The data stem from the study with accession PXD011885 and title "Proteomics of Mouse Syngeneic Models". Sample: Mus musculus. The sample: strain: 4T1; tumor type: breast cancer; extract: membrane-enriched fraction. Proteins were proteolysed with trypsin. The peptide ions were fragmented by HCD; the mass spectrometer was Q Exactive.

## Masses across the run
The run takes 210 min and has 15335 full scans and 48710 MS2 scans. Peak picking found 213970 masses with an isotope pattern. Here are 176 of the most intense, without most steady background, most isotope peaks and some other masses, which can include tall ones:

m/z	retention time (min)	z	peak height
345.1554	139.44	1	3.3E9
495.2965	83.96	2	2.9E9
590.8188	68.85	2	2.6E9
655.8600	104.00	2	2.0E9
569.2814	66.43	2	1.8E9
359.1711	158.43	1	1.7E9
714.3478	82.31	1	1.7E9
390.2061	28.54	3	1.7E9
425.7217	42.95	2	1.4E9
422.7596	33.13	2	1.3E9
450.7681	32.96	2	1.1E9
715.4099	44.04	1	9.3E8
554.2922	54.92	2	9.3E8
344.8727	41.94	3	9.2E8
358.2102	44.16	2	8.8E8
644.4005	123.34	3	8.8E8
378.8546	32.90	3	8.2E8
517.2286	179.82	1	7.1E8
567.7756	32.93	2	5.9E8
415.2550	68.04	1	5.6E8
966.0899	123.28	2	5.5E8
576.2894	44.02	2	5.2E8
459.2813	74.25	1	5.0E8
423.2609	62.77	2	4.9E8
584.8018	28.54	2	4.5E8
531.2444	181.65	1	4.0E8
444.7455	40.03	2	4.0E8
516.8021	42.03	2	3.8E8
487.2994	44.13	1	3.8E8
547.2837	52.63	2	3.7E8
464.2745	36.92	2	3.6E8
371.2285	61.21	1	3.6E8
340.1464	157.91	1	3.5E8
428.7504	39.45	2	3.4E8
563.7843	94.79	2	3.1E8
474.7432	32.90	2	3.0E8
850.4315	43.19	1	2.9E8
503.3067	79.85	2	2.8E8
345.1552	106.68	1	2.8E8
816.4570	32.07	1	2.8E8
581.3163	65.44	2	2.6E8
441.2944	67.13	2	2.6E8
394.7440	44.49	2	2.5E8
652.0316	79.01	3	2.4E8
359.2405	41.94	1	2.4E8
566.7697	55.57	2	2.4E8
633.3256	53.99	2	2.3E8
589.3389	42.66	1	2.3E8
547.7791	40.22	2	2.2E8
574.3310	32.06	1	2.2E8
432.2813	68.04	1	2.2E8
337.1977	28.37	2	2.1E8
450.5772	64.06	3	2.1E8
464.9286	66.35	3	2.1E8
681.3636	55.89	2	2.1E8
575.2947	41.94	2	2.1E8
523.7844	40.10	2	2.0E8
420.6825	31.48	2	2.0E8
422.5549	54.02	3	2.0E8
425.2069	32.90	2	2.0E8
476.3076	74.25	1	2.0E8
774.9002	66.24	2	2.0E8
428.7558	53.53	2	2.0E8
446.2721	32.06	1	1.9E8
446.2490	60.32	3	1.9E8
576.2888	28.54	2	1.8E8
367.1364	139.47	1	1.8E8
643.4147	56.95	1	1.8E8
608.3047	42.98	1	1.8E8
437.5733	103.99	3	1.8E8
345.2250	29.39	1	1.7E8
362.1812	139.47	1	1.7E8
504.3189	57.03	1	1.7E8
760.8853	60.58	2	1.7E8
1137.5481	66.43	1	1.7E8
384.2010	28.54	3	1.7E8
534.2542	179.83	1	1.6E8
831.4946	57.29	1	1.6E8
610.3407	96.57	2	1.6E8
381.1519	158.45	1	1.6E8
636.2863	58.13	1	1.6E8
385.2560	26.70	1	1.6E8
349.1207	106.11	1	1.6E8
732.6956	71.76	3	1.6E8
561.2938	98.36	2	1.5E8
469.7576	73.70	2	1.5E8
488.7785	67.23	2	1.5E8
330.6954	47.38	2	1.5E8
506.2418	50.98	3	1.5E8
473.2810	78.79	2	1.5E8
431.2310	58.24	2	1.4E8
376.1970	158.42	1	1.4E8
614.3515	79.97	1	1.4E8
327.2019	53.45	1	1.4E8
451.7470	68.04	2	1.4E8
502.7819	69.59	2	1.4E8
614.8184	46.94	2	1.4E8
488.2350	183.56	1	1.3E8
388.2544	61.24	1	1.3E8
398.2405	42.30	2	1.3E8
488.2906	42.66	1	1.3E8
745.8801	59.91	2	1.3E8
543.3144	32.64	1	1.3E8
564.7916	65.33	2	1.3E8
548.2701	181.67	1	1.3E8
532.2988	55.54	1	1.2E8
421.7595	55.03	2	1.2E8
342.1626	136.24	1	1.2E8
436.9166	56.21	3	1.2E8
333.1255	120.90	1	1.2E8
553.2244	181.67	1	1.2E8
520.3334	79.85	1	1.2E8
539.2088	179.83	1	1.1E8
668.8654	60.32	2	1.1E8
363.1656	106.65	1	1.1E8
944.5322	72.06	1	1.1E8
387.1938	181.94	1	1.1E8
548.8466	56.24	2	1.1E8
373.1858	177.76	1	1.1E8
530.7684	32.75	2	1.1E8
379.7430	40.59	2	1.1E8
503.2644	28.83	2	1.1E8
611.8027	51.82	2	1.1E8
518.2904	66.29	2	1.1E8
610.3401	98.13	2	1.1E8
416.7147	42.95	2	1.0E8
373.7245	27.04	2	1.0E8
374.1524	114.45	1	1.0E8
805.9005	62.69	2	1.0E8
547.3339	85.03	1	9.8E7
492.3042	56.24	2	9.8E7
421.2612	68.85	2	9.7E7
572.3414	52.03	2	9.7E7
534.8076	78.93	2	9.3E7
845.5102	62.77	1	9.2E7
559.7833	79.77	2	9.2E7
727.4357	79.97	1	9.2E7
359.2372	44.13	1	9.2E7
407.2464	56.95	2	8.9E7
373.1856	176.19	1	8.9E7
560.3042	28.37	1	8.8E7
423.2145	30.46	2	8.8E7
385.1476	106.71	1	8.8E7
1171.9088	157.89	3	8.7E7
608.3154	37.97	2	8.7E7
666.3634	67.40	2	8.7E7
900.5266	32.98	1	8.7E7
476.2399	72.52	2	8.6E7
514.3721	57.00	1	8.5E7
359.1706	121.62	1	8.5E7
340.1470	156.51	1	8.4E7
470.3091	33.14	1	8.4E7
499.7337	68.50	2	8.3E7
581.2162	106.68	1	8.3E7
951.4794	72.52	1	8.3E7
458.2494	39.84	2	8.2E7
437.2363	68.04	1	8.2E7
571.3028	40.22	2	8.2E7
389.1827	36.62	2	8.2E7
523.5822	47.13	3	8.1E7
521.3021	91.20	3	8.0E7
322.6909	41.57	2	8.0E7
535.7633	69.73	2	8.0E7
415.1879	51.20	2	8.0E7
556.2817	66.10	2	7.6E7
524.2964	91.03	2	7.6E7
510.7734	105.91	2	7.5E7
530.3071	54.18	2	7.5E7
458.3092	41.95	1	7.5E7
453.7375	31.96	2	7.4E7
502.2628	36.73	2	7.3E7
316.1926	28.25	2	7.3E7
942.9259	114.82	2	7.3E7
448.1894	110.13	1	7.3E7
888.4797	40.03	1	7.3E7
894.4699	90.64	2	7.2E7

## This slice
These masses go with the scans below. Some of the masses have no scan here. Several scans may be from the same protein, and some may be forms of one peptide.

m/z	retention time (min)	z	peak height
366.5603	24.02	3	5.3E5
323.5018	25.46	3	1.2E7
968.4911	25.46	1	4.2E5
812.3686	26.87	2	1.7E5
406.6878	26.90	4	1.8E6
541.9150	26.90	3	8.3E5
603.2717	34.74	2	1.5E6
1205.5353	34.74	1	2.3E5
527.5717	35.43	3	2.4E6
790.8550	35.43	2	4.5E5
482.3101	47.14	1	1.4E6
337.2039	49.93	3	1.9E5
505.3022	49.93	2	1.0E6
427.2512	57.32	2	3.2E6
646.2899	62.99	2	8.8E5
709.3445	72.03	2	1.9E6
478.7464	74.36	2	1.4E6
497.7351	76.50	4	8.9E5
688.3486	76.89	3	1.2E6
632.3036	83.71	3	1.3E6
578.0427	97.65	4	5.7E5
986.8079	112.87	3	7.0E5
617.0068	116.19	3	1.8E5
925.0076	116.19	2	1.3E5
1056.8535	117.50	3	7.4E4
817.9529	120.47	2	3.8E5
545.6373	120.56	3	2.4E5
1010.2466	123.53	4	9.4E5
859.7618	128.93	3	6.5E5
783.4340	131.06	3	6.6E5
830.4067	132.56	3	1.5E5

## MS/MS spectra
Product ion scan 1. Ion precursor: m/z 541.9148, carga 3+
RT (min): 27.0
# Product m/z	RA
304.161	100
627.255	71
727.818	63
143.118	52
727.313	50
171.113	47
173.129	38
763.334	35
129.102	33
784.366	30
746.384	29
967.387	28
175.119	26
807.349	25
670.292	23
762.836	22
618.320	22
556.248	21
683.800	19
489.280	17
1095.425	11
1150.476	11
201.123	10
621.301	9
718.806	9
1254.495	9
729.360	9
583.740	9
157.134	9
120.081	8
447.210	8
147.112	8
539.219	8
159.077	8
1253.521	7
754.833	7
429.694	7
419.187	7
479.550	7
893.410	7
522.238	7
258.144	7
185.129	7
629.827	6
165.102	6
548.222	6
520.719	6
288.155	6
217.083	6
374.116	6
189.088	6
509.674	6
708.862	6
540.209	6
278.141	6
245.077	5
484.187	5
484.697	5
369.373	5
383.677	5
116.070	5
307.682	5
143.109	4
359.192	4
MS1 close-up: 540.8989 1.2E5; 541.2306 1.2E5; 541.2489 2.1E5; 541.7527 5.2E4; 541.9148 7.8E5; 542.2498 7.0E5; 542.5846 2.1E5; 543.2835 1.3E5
Hits:
* VASLSAQC(cam)HNHDER, almost certain
Assigned peaks:
mz,ion
143.118,a2
159.077,int AS
171.113,b2
173.129,int SL-CO
175.119,y1
201.123,int SL
217.083,int DE-CO
245.077,int DE
258.144,b3
288.155,int SLS
304.161,y2
359.192,int ASLS
419.187,y3
484.187,y7^2+
539.219,y4-NH3
548.222,y8^2+
556.248,y4
583.740,y9^2+
627.255,y10^2+
670.292,y5
683.800,y11^2+
718.806,y12-NH3^2+
727.313,y12^2+
727.818,y12^2+ isotope
762.836,y13^2+
763.334,y13^2+ isotope
807.349,y6
967.387,y7
1095.425,y8
1253.521,y10

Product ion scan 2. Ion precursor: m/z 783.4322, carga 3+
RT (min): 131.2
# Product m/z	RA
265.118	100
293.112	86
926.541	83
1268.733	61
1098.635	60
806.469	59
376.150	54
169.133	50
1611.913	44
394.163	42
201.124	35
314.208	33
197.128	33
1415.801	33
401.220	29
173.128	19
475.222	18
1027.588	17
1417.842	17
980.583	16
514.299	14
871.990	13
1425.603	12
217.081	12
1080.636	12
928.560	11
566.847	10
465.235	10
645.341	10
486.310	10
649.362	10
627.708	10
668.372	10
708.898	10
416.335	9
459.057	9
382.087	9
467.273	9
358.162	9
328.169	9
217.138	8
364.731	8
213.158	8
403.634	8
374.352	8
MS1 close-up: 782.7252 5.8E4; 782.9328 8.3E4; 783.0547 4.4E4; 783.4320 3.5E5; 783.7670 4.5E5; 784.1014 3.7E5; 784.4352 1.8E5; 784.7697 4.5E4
Hits:
* YETVIMPVFGIATPFHIATIK, highly likely
Assigned peaks:
mz,ion
169.133,int PV-CO
173.128,int TV-CO
197.128,int PV
201.124,int TV
213.158,int VI
265.118,a2
293.112,b2
314.208,int TVI
328.169,int MPV
376.150,b3-H2O
394.163,b3
401.220,int PVFG
475.222,b4-H2O
514.299,y9^2+
806.469,y15^2+
871.990,y16^2+
926.541,y8
1027.588,y9
1080.636,y10-H2O
1098.635,y10
1268.733,y12
1415.801,y13
1611.913,y15

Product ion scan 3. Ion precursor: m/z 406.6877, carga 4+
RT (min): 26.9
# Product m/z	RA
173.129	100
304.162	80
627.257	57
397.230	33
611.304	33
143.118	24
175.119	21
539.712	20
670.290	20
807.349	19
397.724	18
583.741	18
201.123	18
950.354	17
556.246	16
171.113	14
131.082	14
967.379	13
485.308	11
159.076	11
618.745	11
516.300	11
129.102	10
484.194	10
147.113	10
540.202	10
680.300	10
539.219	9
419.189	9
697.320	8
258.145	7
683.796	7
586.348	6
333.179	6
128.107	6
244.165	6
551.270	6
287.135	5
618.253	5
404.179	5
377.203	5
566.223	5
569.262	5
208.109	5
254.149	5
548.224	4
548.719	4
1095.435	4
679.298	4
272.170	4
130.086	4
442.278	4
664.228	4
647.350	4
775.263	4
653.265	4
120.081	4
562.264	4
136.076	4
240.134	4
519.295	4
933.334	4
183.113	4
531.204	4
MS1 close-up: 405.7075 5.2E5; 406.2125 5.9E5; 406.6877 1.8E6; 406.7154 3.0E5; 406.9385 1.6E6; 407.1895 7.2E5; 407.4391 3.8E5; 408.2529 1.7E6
Same neutral mass as scan 1, in a different charge state and at about the same time. Shared peaks include that scan's y6, y7, y7^2+, y8, y8^2+, y9^2+, y10^2+ and y11^2+.
Hits:
* VASLSAQC(cam)HNHDER, almost certain
Assigned peaks:
mz,ion
131.082,int AS-CO
143.118,a2
159.076,int AS
171.113,b2
173.129,int SL-CO
175.119,y1
183.113,int SL-H2O
201.123,int SL
240.134,b3-H2O
258.145,b3
287.135,y2-NH3
304.162,y2
404.179,y6^2+
419.189,y3
484.194,y7^2+
539.219,y4-NH3
539.712,y8-NH3^2+
548.224,y8^2+
556.246,y4
583.741,y9^2+
618.253,y10-H2O^2+
618.745,y10-NH3^2+
627.257,y10^2+
653.265,y5-NH3
670.290,y5
683.796,y11^2+
807.349,y6
950.354,y7-NH3
967.379,y7
1095.435,y8

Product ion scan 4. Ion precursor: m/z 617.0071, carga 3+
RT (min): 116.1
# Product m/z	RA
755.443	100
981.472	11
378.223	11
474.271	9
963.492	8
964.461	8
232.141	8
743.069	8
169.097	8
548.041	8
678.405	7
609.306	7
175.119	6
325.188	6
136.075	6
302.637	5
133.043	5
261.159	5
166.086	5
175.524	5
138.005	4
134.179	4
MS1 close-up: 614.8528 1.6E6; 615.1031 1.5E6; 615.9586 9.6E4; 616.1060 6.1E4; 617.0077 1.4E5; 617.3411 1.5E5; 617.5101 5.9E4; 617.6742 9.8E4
Hits:
* QPTPVQLGC(cam)IPAILEGR, highly likely
Assigned peaks:
mz,ion
133.043,C(cam) immonium
169.097,int PA
175.119,y1
232.141,y2
325.188,int PVQ
378.223,y7^2+
474.271,y4
755.443,y7
964.461,b9-NH3
981.472,b9

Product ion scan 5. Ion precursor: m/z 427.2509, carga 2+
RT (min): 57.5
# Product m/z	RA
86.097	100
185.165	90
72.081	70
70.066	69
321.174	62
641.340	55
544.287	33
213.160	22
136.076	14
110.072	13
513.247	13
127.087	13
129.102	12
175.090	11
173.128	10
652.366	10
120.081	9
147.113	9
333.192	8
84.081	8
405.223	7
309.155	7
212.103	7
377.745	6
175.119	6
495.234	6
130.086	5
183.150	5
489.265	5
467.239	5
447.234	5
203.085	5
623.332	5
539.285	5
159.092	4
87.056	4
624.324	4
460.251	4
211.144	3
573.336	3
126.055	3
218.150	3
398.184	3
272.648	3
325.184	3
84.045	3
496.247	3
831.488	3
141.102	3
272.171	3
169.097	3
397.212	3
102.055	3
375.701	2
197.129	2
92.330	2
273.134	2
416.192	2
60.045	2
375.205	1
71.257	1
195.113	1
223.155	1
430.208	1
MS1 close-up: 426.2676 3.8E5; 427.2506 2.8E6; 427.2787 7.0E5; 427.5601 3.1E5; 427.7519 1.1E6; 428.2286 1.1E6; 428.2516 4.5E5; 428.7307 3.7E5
Hits:
* VLPPNWK, almost certain
Assigned peaks:
mz,ion
70.066,P immonium
72.081,V immonium
84.081,K-NH3 immonium
86.097,L/I immonium
87.056,N immonium
129.102,y1-H2O
130.086,y1-NH3
147.113,y1
159.092,W immonium
183.150,int LP-CO
185.165,a2
195.113,int PP
211.144,int LP
212.103,int PN
213.160,b2
272.648,y4^2+
309.155,int PPN
321.174,y5^2+
333.192,y2
398.184,int PNW
430.208,y3-NH3
447.234,y3
495.234,int PPNW
544.287,y4
641.340,y5

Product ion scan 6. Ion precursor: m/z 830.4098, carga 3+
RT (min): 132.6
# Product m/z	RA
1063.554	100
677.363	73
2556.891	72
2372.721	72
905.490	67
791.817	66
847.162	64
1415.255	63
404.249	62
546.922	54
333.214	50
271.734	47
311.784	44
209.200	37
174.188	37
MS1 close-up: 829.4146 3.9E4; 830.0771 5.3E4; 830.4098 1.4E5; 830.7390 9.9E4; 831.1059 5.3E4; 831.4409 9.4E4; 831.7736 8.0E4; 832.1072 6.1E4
Hits:
* QYLNEAFQAGAMTC(cam)LIC(cam)IASVK as its M+1 isotope, about even
Assigned peaks:
mz,ion
333.214,y3
404.249,y4
677.363,y6
1063.554,y9

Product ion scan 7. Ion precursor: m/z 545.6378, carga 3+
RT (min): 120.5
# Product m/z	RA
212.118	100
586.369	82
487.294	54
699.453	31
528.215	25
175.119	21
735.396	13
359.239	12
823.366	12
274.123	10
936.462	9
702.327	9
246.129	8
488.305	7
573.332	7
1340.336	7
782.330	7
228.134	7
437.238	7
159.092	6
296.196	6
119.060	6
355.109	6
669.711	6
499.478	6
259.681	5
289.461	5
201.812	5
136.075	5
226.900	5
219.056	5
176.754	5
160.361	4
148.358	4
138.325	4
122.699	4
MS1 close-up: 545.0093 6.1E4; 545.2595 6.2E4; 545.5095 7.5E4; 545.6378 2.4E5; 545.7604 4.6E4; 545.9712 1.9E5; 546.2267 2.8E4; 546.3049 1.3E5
Hits:
* LC(cam)IYTGDLLVQALR, almost certain
Assigned peaks:
mz,ion
136.075,Y immonium
175.119,y1
228.134,int VQ
246.129,a2
274.123,b2
359.239,y3
487.294,y4
586.369,y5
699.453,y6
823.366,b7
936.462,b8

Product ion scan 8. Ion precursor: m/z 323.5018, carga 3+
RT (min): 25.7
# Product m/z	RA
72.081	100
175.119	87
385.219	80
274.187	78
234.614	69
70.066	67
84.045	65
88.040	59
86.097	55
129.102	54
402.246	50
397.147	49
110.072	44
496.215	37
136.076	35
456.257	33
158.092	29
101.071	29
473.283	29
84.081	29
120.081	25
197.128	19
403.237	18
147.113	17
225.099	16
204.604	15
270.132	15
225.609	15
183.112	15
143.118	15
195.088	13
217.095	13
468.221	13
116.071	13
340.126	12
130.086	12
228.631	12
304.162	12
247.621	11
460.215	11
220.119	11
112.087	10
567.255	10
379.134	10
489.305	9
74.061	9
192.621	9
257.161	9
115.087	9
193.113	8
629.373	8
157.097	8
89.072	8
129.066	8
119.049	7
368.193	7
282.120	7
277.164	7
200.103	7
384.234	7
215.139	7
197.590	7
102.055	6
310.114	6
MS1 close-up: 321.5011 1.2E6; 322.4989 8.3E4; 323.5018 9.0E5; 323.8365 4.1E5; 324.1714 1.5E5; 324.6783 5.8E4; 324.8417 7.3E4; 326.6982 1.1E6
Hits:
* DSHGVAQVR, almost certain
Assigned peaks:
mz,ion
72.081,V immonium
84.045,Q-NH3 immonium
88.040,a1
101.071,Q immonium
110.072,H immonium
112.087,R-NH3 immonium
129.102,int GV-CO
157.097,int GV
158.092,y1-NH3
175.119,y1
193.113,y3-NH3^2+
195.088,int HG
200.103,int AQ
225.099,int SH
228.631,y4-NH3^2+
257.161,y2-NH3
274.187,y2
282.120,int SHG
340.126,b3
379.134,b4-H2O
384.234,y3-H2O
385.219,y3-NH3
397.147,b4
402.246,y3
456.257,y4-NH3
468.221,a5
473.283,y4
496.215,b5
567.255,b6
629.373,y6

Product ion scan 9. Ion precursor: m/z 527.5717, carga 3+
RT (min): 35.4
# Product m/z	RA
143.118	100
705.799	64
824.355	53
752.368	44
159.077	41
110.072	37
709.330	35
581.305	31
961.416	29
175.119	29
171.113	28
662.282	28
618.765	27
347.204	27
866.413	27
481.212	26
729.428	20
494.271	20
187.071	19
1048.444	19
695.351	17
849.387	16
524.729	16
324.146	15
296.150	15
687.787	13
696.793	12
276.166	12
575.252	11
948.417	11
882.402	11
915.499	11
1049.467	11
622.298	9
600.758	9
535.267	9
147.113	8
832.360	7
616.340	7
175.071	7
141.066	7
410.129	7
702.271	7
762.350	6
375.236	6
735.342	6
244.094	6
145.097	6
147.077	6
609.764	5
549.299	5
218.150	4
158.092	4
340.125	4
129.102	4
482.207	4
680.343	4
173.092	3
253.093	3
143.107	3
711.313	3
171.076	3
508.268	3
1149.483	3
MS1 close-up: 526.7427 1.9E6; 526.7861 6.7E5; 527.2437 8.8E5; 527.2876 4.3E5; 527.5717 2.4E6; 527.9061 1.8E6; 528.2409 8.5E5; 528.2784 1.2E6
Hits:
* GLSSSTSHDSSC(cam)SLR, almost certain
Assigned peaks:
mz,ion
110.072,H immonium
143.118,a2
147.077,int SS-CO
158.092,y1-NH3
171.113,b2
175.071,int SS
175.119,y1
253.093,int HD
340.125,int SHD
375.236,y3
481.212,y8^2+
524.729,y9^2+
535.267,y4
575.252,y10^2+
609.764,y11-H2O^2+
618.765,y11^2+
622.298,y5
662.282,y12^2+
696.793,y13-H2O^2+
705.799,y13^2+
709.330,y6
762.350,y14^2+
824.355,y7
961.416,y8
1048.444,y9
1149.483,y10
Probably co-isolated: DANGNSFATR, charge 2, m/z 526.74; its peaks: b2 187.071, y2 276.166, y3 347.204, y4 494.271, y5 581.305, y6 695.351, y7 752.368, y8 866.413

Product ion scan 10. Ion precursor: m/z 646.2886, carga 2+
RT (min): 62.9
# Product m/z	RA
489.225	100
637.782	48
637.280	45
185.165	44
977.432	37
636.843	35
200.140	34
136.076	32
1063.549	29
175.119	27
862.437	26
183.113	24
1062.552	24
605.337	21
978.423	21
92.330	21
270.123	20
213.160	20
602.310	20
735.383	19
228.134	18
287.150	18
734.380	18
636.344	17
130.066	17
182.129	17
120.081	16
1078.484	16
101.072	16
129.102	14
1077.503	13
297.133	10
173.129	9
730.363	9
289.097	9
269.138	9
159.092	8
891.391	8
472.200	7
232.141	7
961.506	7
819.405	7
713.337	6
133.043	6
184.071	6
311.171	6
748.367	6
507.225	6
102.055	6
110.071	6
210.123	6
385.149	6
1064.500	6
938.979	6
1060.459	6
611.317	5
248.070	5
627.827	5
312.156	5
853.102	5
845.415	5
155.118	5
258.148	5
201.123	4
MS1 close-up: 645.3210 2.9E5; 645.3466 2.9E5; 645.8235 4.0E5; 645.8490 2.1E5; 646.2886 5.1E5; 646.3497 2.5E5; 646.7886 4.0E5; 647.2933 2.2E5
Hits:
* QWSC(cam)QLPC(cam)GR, almost certain
Assigned peaks:
mz,ion
101.072,a1
133.043,C(cam) immonium
159.092,W immonium
175.119,y1
232.141,y2
287.150,a2
297.133,b2-H2O
385.149,b3-NH3
472.200,y4-NH3
489.225,y4
602.310,y5
637.280,precursor-H2O^2+
637.782,precursor-H2O^2+ isotope
713.337,y6-NH3
730.363,y6
977.432,y8

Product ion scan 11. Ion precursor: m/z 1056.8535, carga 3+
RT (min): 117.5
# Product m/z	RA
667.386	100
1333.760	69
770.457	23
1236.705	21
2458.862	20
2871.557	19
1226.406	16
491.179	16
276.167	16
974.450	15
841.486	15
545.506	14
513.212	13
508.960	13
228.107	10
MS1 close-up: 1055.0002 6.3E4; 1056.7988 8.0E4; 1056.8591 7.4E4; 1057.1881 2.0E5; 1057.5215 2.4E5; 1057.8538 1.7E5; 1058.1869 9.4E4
Hits:
* NTAPAGYQC(cam)PSC(cam)NGPIFPPANLAGPVASALR, about even
Assigned peaks:
mz,ion
667.386,y14^2+
770.457,y8
841.486,y9
1236.705,y13
1333.760,y14

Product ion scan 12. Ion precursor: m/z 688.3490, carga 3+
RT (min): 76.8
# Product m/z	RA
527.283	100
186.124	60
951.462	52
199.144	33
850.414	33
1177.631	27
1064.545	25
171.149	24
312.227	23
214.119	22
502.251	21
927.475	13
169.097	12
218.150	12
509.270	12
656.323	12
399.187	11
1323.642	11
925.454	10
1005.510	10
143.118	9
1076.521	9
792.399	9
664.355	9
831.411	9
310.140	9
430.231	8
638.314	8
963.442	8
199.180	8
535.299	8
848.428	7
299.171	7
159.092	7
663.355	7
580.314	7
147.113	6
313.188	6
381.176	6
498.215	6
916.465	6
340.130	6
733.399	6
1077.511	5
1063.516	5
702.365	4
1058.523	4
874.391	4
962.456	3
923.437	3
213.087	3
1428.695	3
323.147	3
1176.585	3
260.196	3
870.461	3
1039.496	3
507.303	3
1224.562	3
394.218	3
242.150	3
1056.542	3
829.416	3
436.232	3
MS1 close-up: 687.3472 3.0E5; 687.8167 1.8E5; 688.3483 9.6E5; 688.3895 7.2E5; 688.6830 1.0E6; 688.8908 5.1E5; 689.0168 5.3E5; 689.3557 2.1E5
Hits:
* NVVGQHLQEMGTIEPPDAK, almost certain
Assigned peaks:
mz,ion
147.113,y1
186.124,a2
214.119,b2
218.150,y2
310.140,int PPD
313.188,b3
323.147,int GQH
381.176,int PPDA
430.231,y4
436.232,int GQHL
509.270,y5-H2O
527.283,y5
638.314,y6-H2O
656.323,y6
870.461,y8
916.465,y17-H2O^2+
923.437,b17^2+
925.454,y17^2+
927.475,y9
1005.510,b9
1058.523,y10
1428.695,y13
Probably co-isolated: VVLLTGETSTDLK, charge 2, m/z 688.39; its peaks: b2 199.144, y2 260.196, b3 312.227, y6 664.355, y8 850.414, y9 951.462, y10 1064.545, y11 1177.631

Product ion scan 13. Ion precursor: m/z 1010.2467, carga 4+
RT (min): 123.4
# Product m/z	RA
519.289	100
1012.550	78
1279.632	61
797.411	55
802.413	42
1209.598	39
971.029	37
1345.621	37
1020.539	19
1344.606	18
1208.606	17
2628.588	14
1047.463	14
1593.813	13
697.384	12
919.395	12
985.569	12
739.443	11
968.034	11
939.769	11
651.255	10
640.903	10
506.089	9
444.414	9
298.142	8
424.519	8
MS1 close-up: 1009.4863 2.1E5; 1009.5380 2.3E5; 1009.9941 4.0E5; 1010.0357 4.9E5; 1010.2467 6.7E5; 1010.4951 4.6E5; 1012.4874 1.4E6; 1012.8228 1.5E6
Hits:
* HQPSGPWEQPAEPAFIQTALPC(cam)PPC(cam)QVPIPVEC(cam)LGK as its M+2 isotope, about even
Assigned peaks:
mz,ion
298.142,int PAE
797.411,y14^2+
802.413,y7
1012.550,y9
1047.463,b9
1344.606,b12
1345.621,b12 isotope
1593.813,y14

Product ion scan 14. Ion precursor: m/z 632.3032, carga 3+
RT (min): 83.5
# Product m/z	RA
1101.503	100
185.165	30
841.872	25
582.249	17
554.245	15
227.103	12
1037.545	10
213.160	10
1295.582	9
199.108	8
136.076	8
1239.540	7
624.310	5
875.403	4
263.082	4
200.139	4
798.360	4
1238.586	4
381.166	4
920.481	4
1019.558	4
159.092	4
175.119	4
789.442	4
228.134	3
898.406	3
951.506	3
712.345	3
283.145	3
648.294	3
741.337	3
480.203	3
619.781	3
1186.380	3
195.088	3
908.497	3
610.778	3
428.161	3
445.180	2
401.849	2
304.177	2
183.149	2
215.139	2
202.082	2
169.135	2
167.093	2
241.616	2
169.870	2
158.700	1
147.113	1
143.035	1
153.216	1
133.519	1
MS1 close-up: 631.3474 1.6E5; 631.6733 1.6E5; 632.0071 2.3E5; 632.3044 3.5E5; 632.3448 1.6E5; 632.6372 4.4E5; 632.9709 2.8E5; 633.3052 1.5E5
Hits:
* VLSNWGHPEYTC(cam)LYR, almost certain
Assigned peaks:
mz,ion
136.076,Y immonium
159.092,W immonium
167.093,int GH-CO
175.119,y1
185.165,a2
195.088,int GH
199.108,int PE-CO
202.082,int SN
213.160,b2
227.103,int PE
381.166,int WGH
445.180,int SNWG
610.778,y9-H2O^2+
619.781,y9^2+
648.294,y10^2+
712.345,y5
741.337,y11^2+
798.360,y12^2+
841.872,y13^2+
875.403,y6
898.406,y14^2+
1101.503,y8
1295.582,y10

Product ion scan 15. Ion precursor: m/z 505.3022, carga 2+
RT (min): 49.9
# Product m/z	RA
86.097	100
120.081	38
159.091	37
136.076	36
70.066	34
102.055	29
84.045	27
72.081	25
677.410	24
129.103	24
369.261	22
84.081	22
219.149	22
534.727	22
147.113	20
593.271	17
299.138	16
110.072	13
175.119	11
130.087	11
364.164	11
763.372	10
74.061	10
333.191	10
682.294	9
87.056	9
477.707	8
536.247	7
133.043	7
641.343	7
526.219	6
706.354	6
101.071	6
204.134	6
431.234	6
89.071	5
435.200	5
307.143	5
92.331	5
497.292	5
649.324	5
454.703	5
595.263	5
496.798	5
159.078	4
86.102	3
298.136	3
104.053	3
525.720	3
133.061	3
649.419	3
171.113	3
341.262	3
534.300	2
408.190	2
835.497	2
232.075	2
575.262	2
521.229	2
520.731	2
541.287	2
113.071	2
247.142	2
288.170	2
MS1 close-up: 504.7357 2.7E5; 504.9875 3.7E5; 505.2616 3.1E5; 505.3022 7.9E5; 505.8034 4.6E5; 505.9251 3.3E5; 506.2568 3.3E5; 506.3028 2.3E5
Compared with scan 5, the neutral mass is about 156.10 Da heavier. The peaks in common include that scan's y1, y2 and y5. Moved by the same mass: scan 5's b2 to 369.261 (b3 here).
Hits:
* RVLPPNWK, highly likely
Assigned peaks:
mz,ion
70.066,P immonium
72.081,V immonium
84.081,K-NH3 immonium
86.097,L/I immonium
87.056,N immonium
129.103,y1-H2O
130.087,y1-NH3
147.113,y1
159.091,W immonium
333.191,y2
341.262,a3
369.261,b3
641.343,y5
649.419,a6
677.410,b6

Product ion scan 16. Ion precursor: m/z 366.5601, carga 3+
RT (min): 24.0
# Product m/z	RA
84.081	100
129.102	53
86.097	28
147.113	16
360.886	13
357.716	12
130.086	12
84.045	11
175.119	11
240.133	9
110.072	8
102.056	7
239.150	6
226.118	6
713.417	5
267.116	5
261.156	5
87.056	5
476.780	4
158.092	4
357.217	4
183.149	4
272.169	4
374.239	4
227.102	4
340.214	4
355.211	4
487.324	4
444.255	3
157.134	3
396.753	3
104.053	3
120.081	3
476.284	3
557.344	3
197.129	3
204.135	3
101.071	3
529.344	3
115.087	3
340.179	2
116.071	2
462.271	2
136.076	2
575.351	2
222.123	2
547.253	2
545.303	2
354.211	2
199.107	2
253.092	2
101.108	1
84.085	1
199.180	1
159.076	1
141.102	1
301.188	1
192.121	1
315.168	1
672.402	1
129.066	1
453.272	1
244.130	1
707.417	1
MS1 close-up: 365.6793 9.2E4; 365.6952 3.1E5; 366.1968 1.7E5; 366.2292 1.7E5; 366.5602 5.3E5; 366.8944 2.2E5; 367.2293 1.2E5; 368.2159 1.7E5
Hits:
* KQKPELLNK, almost certain
Assigned peaks:
mz,ion
84.045,E-H2O immonium
84.081,K-NH3 immonium
86.097,L/I immonium
87.056,N immonium
101.071,Q immonium
101.108,a1
102.056,E immonium
120.081,b2-H2O^2+
129.102,y1-H2O
130.086,y1-NH3
147.113,y1
239.150,b2-H2O
240.133,b2-NH3
244.130,y2-NH3
261.156,y2
354.211,b6-NH3^2+
357.217,y6^2+
360.886,precursor-NH3^3+
374.239,y3
453.272,int PELL
476.284,b8^2+
476.780,y8-NH3^2+
487.324,y4
713.417,y6

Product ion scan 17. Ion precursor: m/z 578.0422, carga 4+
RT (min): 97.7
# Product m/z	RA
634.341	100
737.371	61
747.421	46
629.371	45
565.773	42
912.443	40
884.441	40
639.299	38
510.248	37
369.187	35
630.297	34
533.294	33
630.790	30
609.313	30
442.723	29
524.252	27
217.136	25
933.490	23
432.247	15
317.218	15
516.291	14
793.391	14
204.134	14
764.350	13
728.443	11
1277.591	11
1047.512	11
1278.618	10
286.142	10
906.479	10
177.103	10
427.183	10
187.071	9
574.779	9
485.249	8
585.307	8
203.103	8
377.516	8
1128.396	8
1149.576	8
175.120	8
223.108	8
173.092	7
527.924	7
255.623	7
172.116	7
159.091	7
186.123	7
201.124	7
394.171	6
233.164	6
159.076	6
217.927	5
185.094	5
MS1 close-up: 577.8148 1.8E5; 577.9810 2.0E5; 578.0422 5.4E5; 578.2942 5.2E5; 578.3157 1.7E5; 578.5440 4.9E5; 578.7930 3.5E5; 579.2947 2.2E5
Hits:
* RHTDVQFYTEVGEITTDLGK, almost certain
Assigned peaks:
mz,ion
159.076,int GE-CO
185.094,int TT-H2O
186.123,y2-H2O
187.071,int GE
203.103,int TT
204.134,y2
255.623,b4^2+
286.142,int EVG
317.218,y3
369.187,b6^2+
432.247,y4
442.723,b7^2+
510.248,b4
524.252,b8^2+
533.294,y5
565.773,b9-H2O^2+
574.779,b9^2+
609.313,b5
630.297,b10-H2O^2+
630.790,b10-NH3^2+
634.341,y6
639.299,b10^2+
737.371,b6
747.421,y7
884.441,b7
933.490,y9
1047.512,b8
1277.591,b10

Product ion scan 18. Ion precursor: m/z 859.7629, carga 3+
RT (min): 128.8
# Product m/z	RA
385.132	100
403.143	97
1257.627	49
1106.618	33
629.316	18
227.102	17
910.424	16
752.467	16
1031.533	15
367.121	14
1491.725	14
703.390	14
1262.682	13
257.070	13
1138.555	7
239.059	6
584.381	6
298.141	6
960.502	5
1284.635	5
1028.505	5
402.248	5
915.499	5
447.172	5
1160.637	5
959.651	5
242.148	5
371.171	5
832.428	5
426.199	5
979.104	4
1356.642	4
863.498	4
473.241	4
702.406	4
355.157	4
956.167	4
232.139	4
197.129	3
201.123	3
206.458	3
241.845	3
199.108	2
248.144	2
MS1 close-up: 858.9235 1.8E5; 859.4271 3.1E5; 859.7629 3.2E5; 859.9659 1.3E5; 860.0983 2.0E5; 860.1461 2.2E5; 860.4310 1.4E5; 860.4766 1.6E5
Hits:
* QFGMAPSIGPVSFPEAQEGLMGIGR as its M+1 isotope, highly likely
Assigned peaks:
mz,ion
232.139,y2
248.144,a2
298.141,int PEA
402.248,y4
426.199,int PEAQ
447.172,b4-NH3
629.316,y12^2+
703.390,y7
832.428,y8
960.502,y9
1031.533,y10
1257.627,y12
1491.725,y14

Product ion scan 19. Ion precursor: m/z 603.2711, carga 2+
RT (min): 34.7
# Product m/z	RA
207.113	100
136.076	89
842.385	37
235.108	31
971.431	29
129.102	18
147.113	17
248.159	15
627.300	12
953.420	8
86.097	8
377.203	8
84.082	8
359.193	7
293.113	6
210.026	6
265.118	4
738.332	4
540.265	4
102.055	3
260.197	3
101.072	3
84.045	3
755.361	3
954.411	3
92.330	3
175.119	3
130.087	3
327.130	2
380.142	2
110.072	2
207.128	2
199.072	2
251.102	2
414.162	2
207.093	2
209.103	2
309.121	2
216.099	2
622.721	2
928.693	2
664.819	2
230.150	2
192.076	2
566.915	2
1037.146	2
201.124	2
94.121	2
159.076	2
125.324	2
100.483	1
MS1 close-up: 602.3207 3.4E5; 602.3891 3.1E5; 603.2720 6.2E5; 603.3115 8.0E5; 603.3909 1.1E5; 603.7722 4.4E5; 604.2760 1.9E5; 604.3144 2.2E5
Hits:
* AYESQSYETK, almost certain
Assigned peaks:
mz,ion
84.045,E-H2O immonium
84.082,K-NH3 immonium
101.072,Q immonium
102.055,E immonium
129.102,y1-H2O
130.087,y1-NH3
136.076,Y immonium
147.113,y1
207.113,a2
216.099,int SQ
230.150,y2-H2O
235.108,b2
248.159,y2
251.102,int SY
265.118,int YE-CO
293.113,int YE
359.193,y3-H2O
377.203,y3
380.142,int YES
540.265,y4
627.300,y5
738.332,y6-NH3
755.361,y6
842.385,y7
953.420,y8-H2O
954.411,y8-NH3
971.431,y8

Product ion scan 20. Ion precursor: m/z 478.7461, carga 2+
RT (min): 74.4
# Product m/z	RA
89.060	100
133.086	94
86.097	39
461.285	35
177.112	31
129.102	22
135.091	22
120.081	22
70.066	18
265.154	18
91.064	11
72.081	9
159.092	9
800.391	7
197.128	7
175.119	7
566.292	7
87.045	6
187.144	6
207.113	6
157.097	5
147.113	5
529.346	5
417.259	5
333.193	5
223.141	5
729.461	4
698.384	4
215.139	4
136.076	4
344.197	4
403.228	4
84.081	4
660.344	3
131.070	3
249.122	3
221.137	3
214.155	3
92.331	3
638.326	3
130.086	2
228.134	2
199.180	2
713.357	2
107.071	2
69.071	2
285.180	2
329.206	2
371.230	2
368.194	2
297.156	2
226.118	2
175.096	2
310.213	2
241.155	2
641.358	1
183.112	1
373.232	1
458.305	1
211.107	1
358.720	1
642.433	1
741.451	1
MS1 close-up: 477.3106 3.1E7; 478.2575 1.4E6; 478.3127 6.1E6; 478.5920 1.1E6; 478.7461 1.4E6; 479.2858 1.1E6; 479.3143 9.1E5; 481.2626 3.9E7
Hits:
* GVSFYLDR, almost certain
Assigned peaks:
mz,ion
72.081,V immonium
86.097,L/I immonium
120.081,F immonium
129.102,a2
136.076,Y immonium
157.097,b2
175.119,y1
226.118,b3-H2O
403.228,y3
566.292,y4
713.357,y5
800.391,y6
Probably co-isolated: LNSLAIGLR, charge 2, m/z 478.80; its peaks: b2 228.134, y4 458.305, y5 529.346, y6 642.433, y7 729.461

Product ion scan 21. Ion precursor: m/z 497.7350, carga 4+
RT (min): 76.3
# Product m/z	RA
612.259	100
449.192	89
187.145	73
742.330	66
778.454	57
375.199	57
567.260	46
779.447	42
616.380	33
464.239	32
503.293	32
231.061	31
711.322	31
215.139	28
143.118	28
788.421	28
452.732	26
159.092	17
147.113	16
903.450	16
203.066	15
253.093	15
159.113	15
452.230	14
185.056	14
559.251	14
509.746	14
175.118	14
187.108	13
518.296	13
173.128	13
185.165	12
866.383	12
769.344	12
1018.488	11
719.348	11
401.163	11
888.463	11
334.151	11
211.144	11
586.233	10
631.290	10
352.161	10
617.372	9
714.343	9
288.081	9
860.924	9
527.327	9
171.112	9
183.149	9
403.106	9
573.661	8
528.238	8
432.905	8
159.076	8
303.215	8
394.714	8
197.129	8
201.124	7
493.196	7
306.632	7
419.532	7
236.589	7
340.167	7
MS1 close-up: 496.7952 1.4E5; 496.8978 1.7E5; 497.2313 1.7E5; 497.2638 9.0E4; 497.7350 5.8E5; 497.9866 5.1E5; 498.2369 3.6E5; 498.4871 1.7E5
Hits:
* VDHFWGLDDDGDLKGGNK, almost certain
Assigned peaks:
mz,ion
147.113,y1
159.092,W immonium
187.108,a2
288.081,int DDG
334.151,b3-H2O
340.167,y10^3+
352.161,b3
375.199,y4
394.714,y8^2+
452.230,y9^2+
503.293,y5
509.746,y10^2+
528.238,int HFWG
567.260,y11^2+
616.380,y6
742.330,b6
788.421,y8
903.450,y9
1018.488,y10

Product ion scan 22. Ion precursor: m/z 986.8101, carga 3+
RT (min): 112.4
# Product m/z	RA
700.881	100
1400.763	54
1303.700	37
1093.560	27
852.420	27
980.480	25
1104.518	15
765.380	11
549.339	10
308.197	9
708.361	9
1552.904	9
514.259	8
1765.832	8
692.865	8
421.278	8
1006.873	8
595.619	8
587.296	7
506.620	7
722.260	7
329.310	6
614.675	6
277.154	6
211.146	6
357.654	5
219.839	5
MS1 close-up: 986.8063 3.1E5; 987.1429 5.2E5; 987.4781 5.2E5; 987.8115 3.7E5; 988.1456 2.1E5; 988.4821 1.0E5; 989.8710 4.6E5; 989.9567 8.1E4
Hits:
* YLAGADPSTVEMC(cam)YPPIIQSGGNYNLK, highly likely
Assigned peaks:
mz,ion
211.146,int PI
277.154,b2
308.197,int PPI
421.278,int PPII
549.339,int PPIIQ
700.881,y13^2+
708.361,y6
765.380,y7
852.420,y8
980.480,y9
1093.560,y10
1104.518,b11
1303.700,y12
1400.763,y13

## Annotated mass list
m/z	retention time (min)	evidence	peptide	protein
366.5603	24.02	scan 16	KQKPELLNK	Supt16h
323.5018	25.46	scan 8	DSHGVAQVR	Rps13
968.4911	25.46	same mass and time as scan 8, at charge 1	DSHGVAQVR	Rps13
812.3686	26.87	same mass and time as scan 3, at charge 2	VASLSAQC(cam)HNHDER	Sun1
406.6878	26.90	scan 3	VASLSAQC(cam)HNHDER	Sun1
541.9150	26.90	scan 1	VASLSAQC(cam)HNHDER	Sun1
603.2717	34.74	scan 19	AYESQSYETK	Sun1
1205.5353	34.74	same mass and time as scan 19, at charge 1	AYESQSYETK	Sun1
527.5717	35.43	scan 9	GLSSSTSHDSSC(cam)SLR	Sun1
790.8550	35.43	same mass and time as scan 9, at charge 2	GLSSSTSHDSSC(cam)SLR	Sun1
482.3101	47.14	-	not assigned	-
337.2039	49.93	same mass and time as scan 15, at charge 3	RVLPPNWK	Rps13
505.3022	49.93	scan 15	RVLPPNWK	Rps13
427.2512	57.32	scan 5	VLPPNWK	Rps13 (or a close relative)
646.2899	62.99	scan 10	QWSC(cam)QLPC(cam)GR	Nfxl1
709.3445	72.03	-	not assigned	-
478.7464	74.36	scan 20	GVSFYLDR	Sun1
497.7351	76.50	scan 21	VDHFWGLDDDGDLKGGNK	Sun1
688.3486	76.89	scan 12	NVVGQHLQEMGTIEPPDAK	Sun1
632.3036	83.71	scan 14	VLSNWGHPEYTC(cam)LYR	Sun1
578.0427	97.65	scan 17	RHTDVQFYTEVGEITTDLGK	Supt16h
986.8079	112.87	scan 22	YLAGADPSTVEMC(cam)YPPIIQSGGNYNLK	Supt16h
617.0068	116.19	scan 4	QPTPVQLGC(cam)IPAILEGR	Ddx49
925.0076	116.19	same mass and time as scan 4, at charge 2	QPTPVQLGC(cam)IPAILEGR	Ddx49
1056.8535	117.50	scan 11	NTAPAGYQC(cam)PSC(cam)NGPIFPPANLAGPVASALR (uncertain)	Zfpl1, if the peptide is right
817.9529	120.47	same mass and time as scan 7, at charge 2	LC(cam)IYTGDLLVQALR	Sun1
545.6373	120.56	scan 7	LC(cam)IYTGDLLVQALR	Sun1
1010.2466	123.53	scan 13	HQPSGPWEQPAEPAFIQTALPC(cam)PPC(cam)QVPIPVEC(cam)LGK as its M+2 isotope (uncertain)	Nfxl1, if the peptide is right
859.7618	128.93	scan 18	QFGMAPSIGPVSFPEAQEGLMGIGR as its M+1 isotope	Spg7
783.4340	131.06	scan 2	YETVIMPVFGIATPFHIATIK	Supt16h
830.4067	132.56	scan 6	QYLNEAFQAGAMTC(cam)LIC(cam)IASVK as its M+1 isotope (uncertain)	Nfxl1, if the peptide is right

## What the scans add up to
- Scans 1, 3, 7, 9, 12, 14, 19, 20 and 21: 8 peptides of SUN domain-containing protein 1 (Sun1, Q9D666). These scans cover residues 112-126, 147-164, 222-229, 270-279, 339-352, 494-507, 538-556 and 890-904 of its 913 residues.
- Scans 2, 16, 17 and 22: 4 peptides of FACT complex subunit SPT16 (Supt16h, Q920B9). These scans cover residues 230-256, 335-343, 535-555 and 734-753 of its 1047 residues.
- Scans 5, 8 and 15: 3 peptides of Small ribosomal subunit protein uS15 (Rps13, P62301). These scans cover residues 56-64 and 133-140 of its 151 residues. 1 of the peptides could also come from a close relative.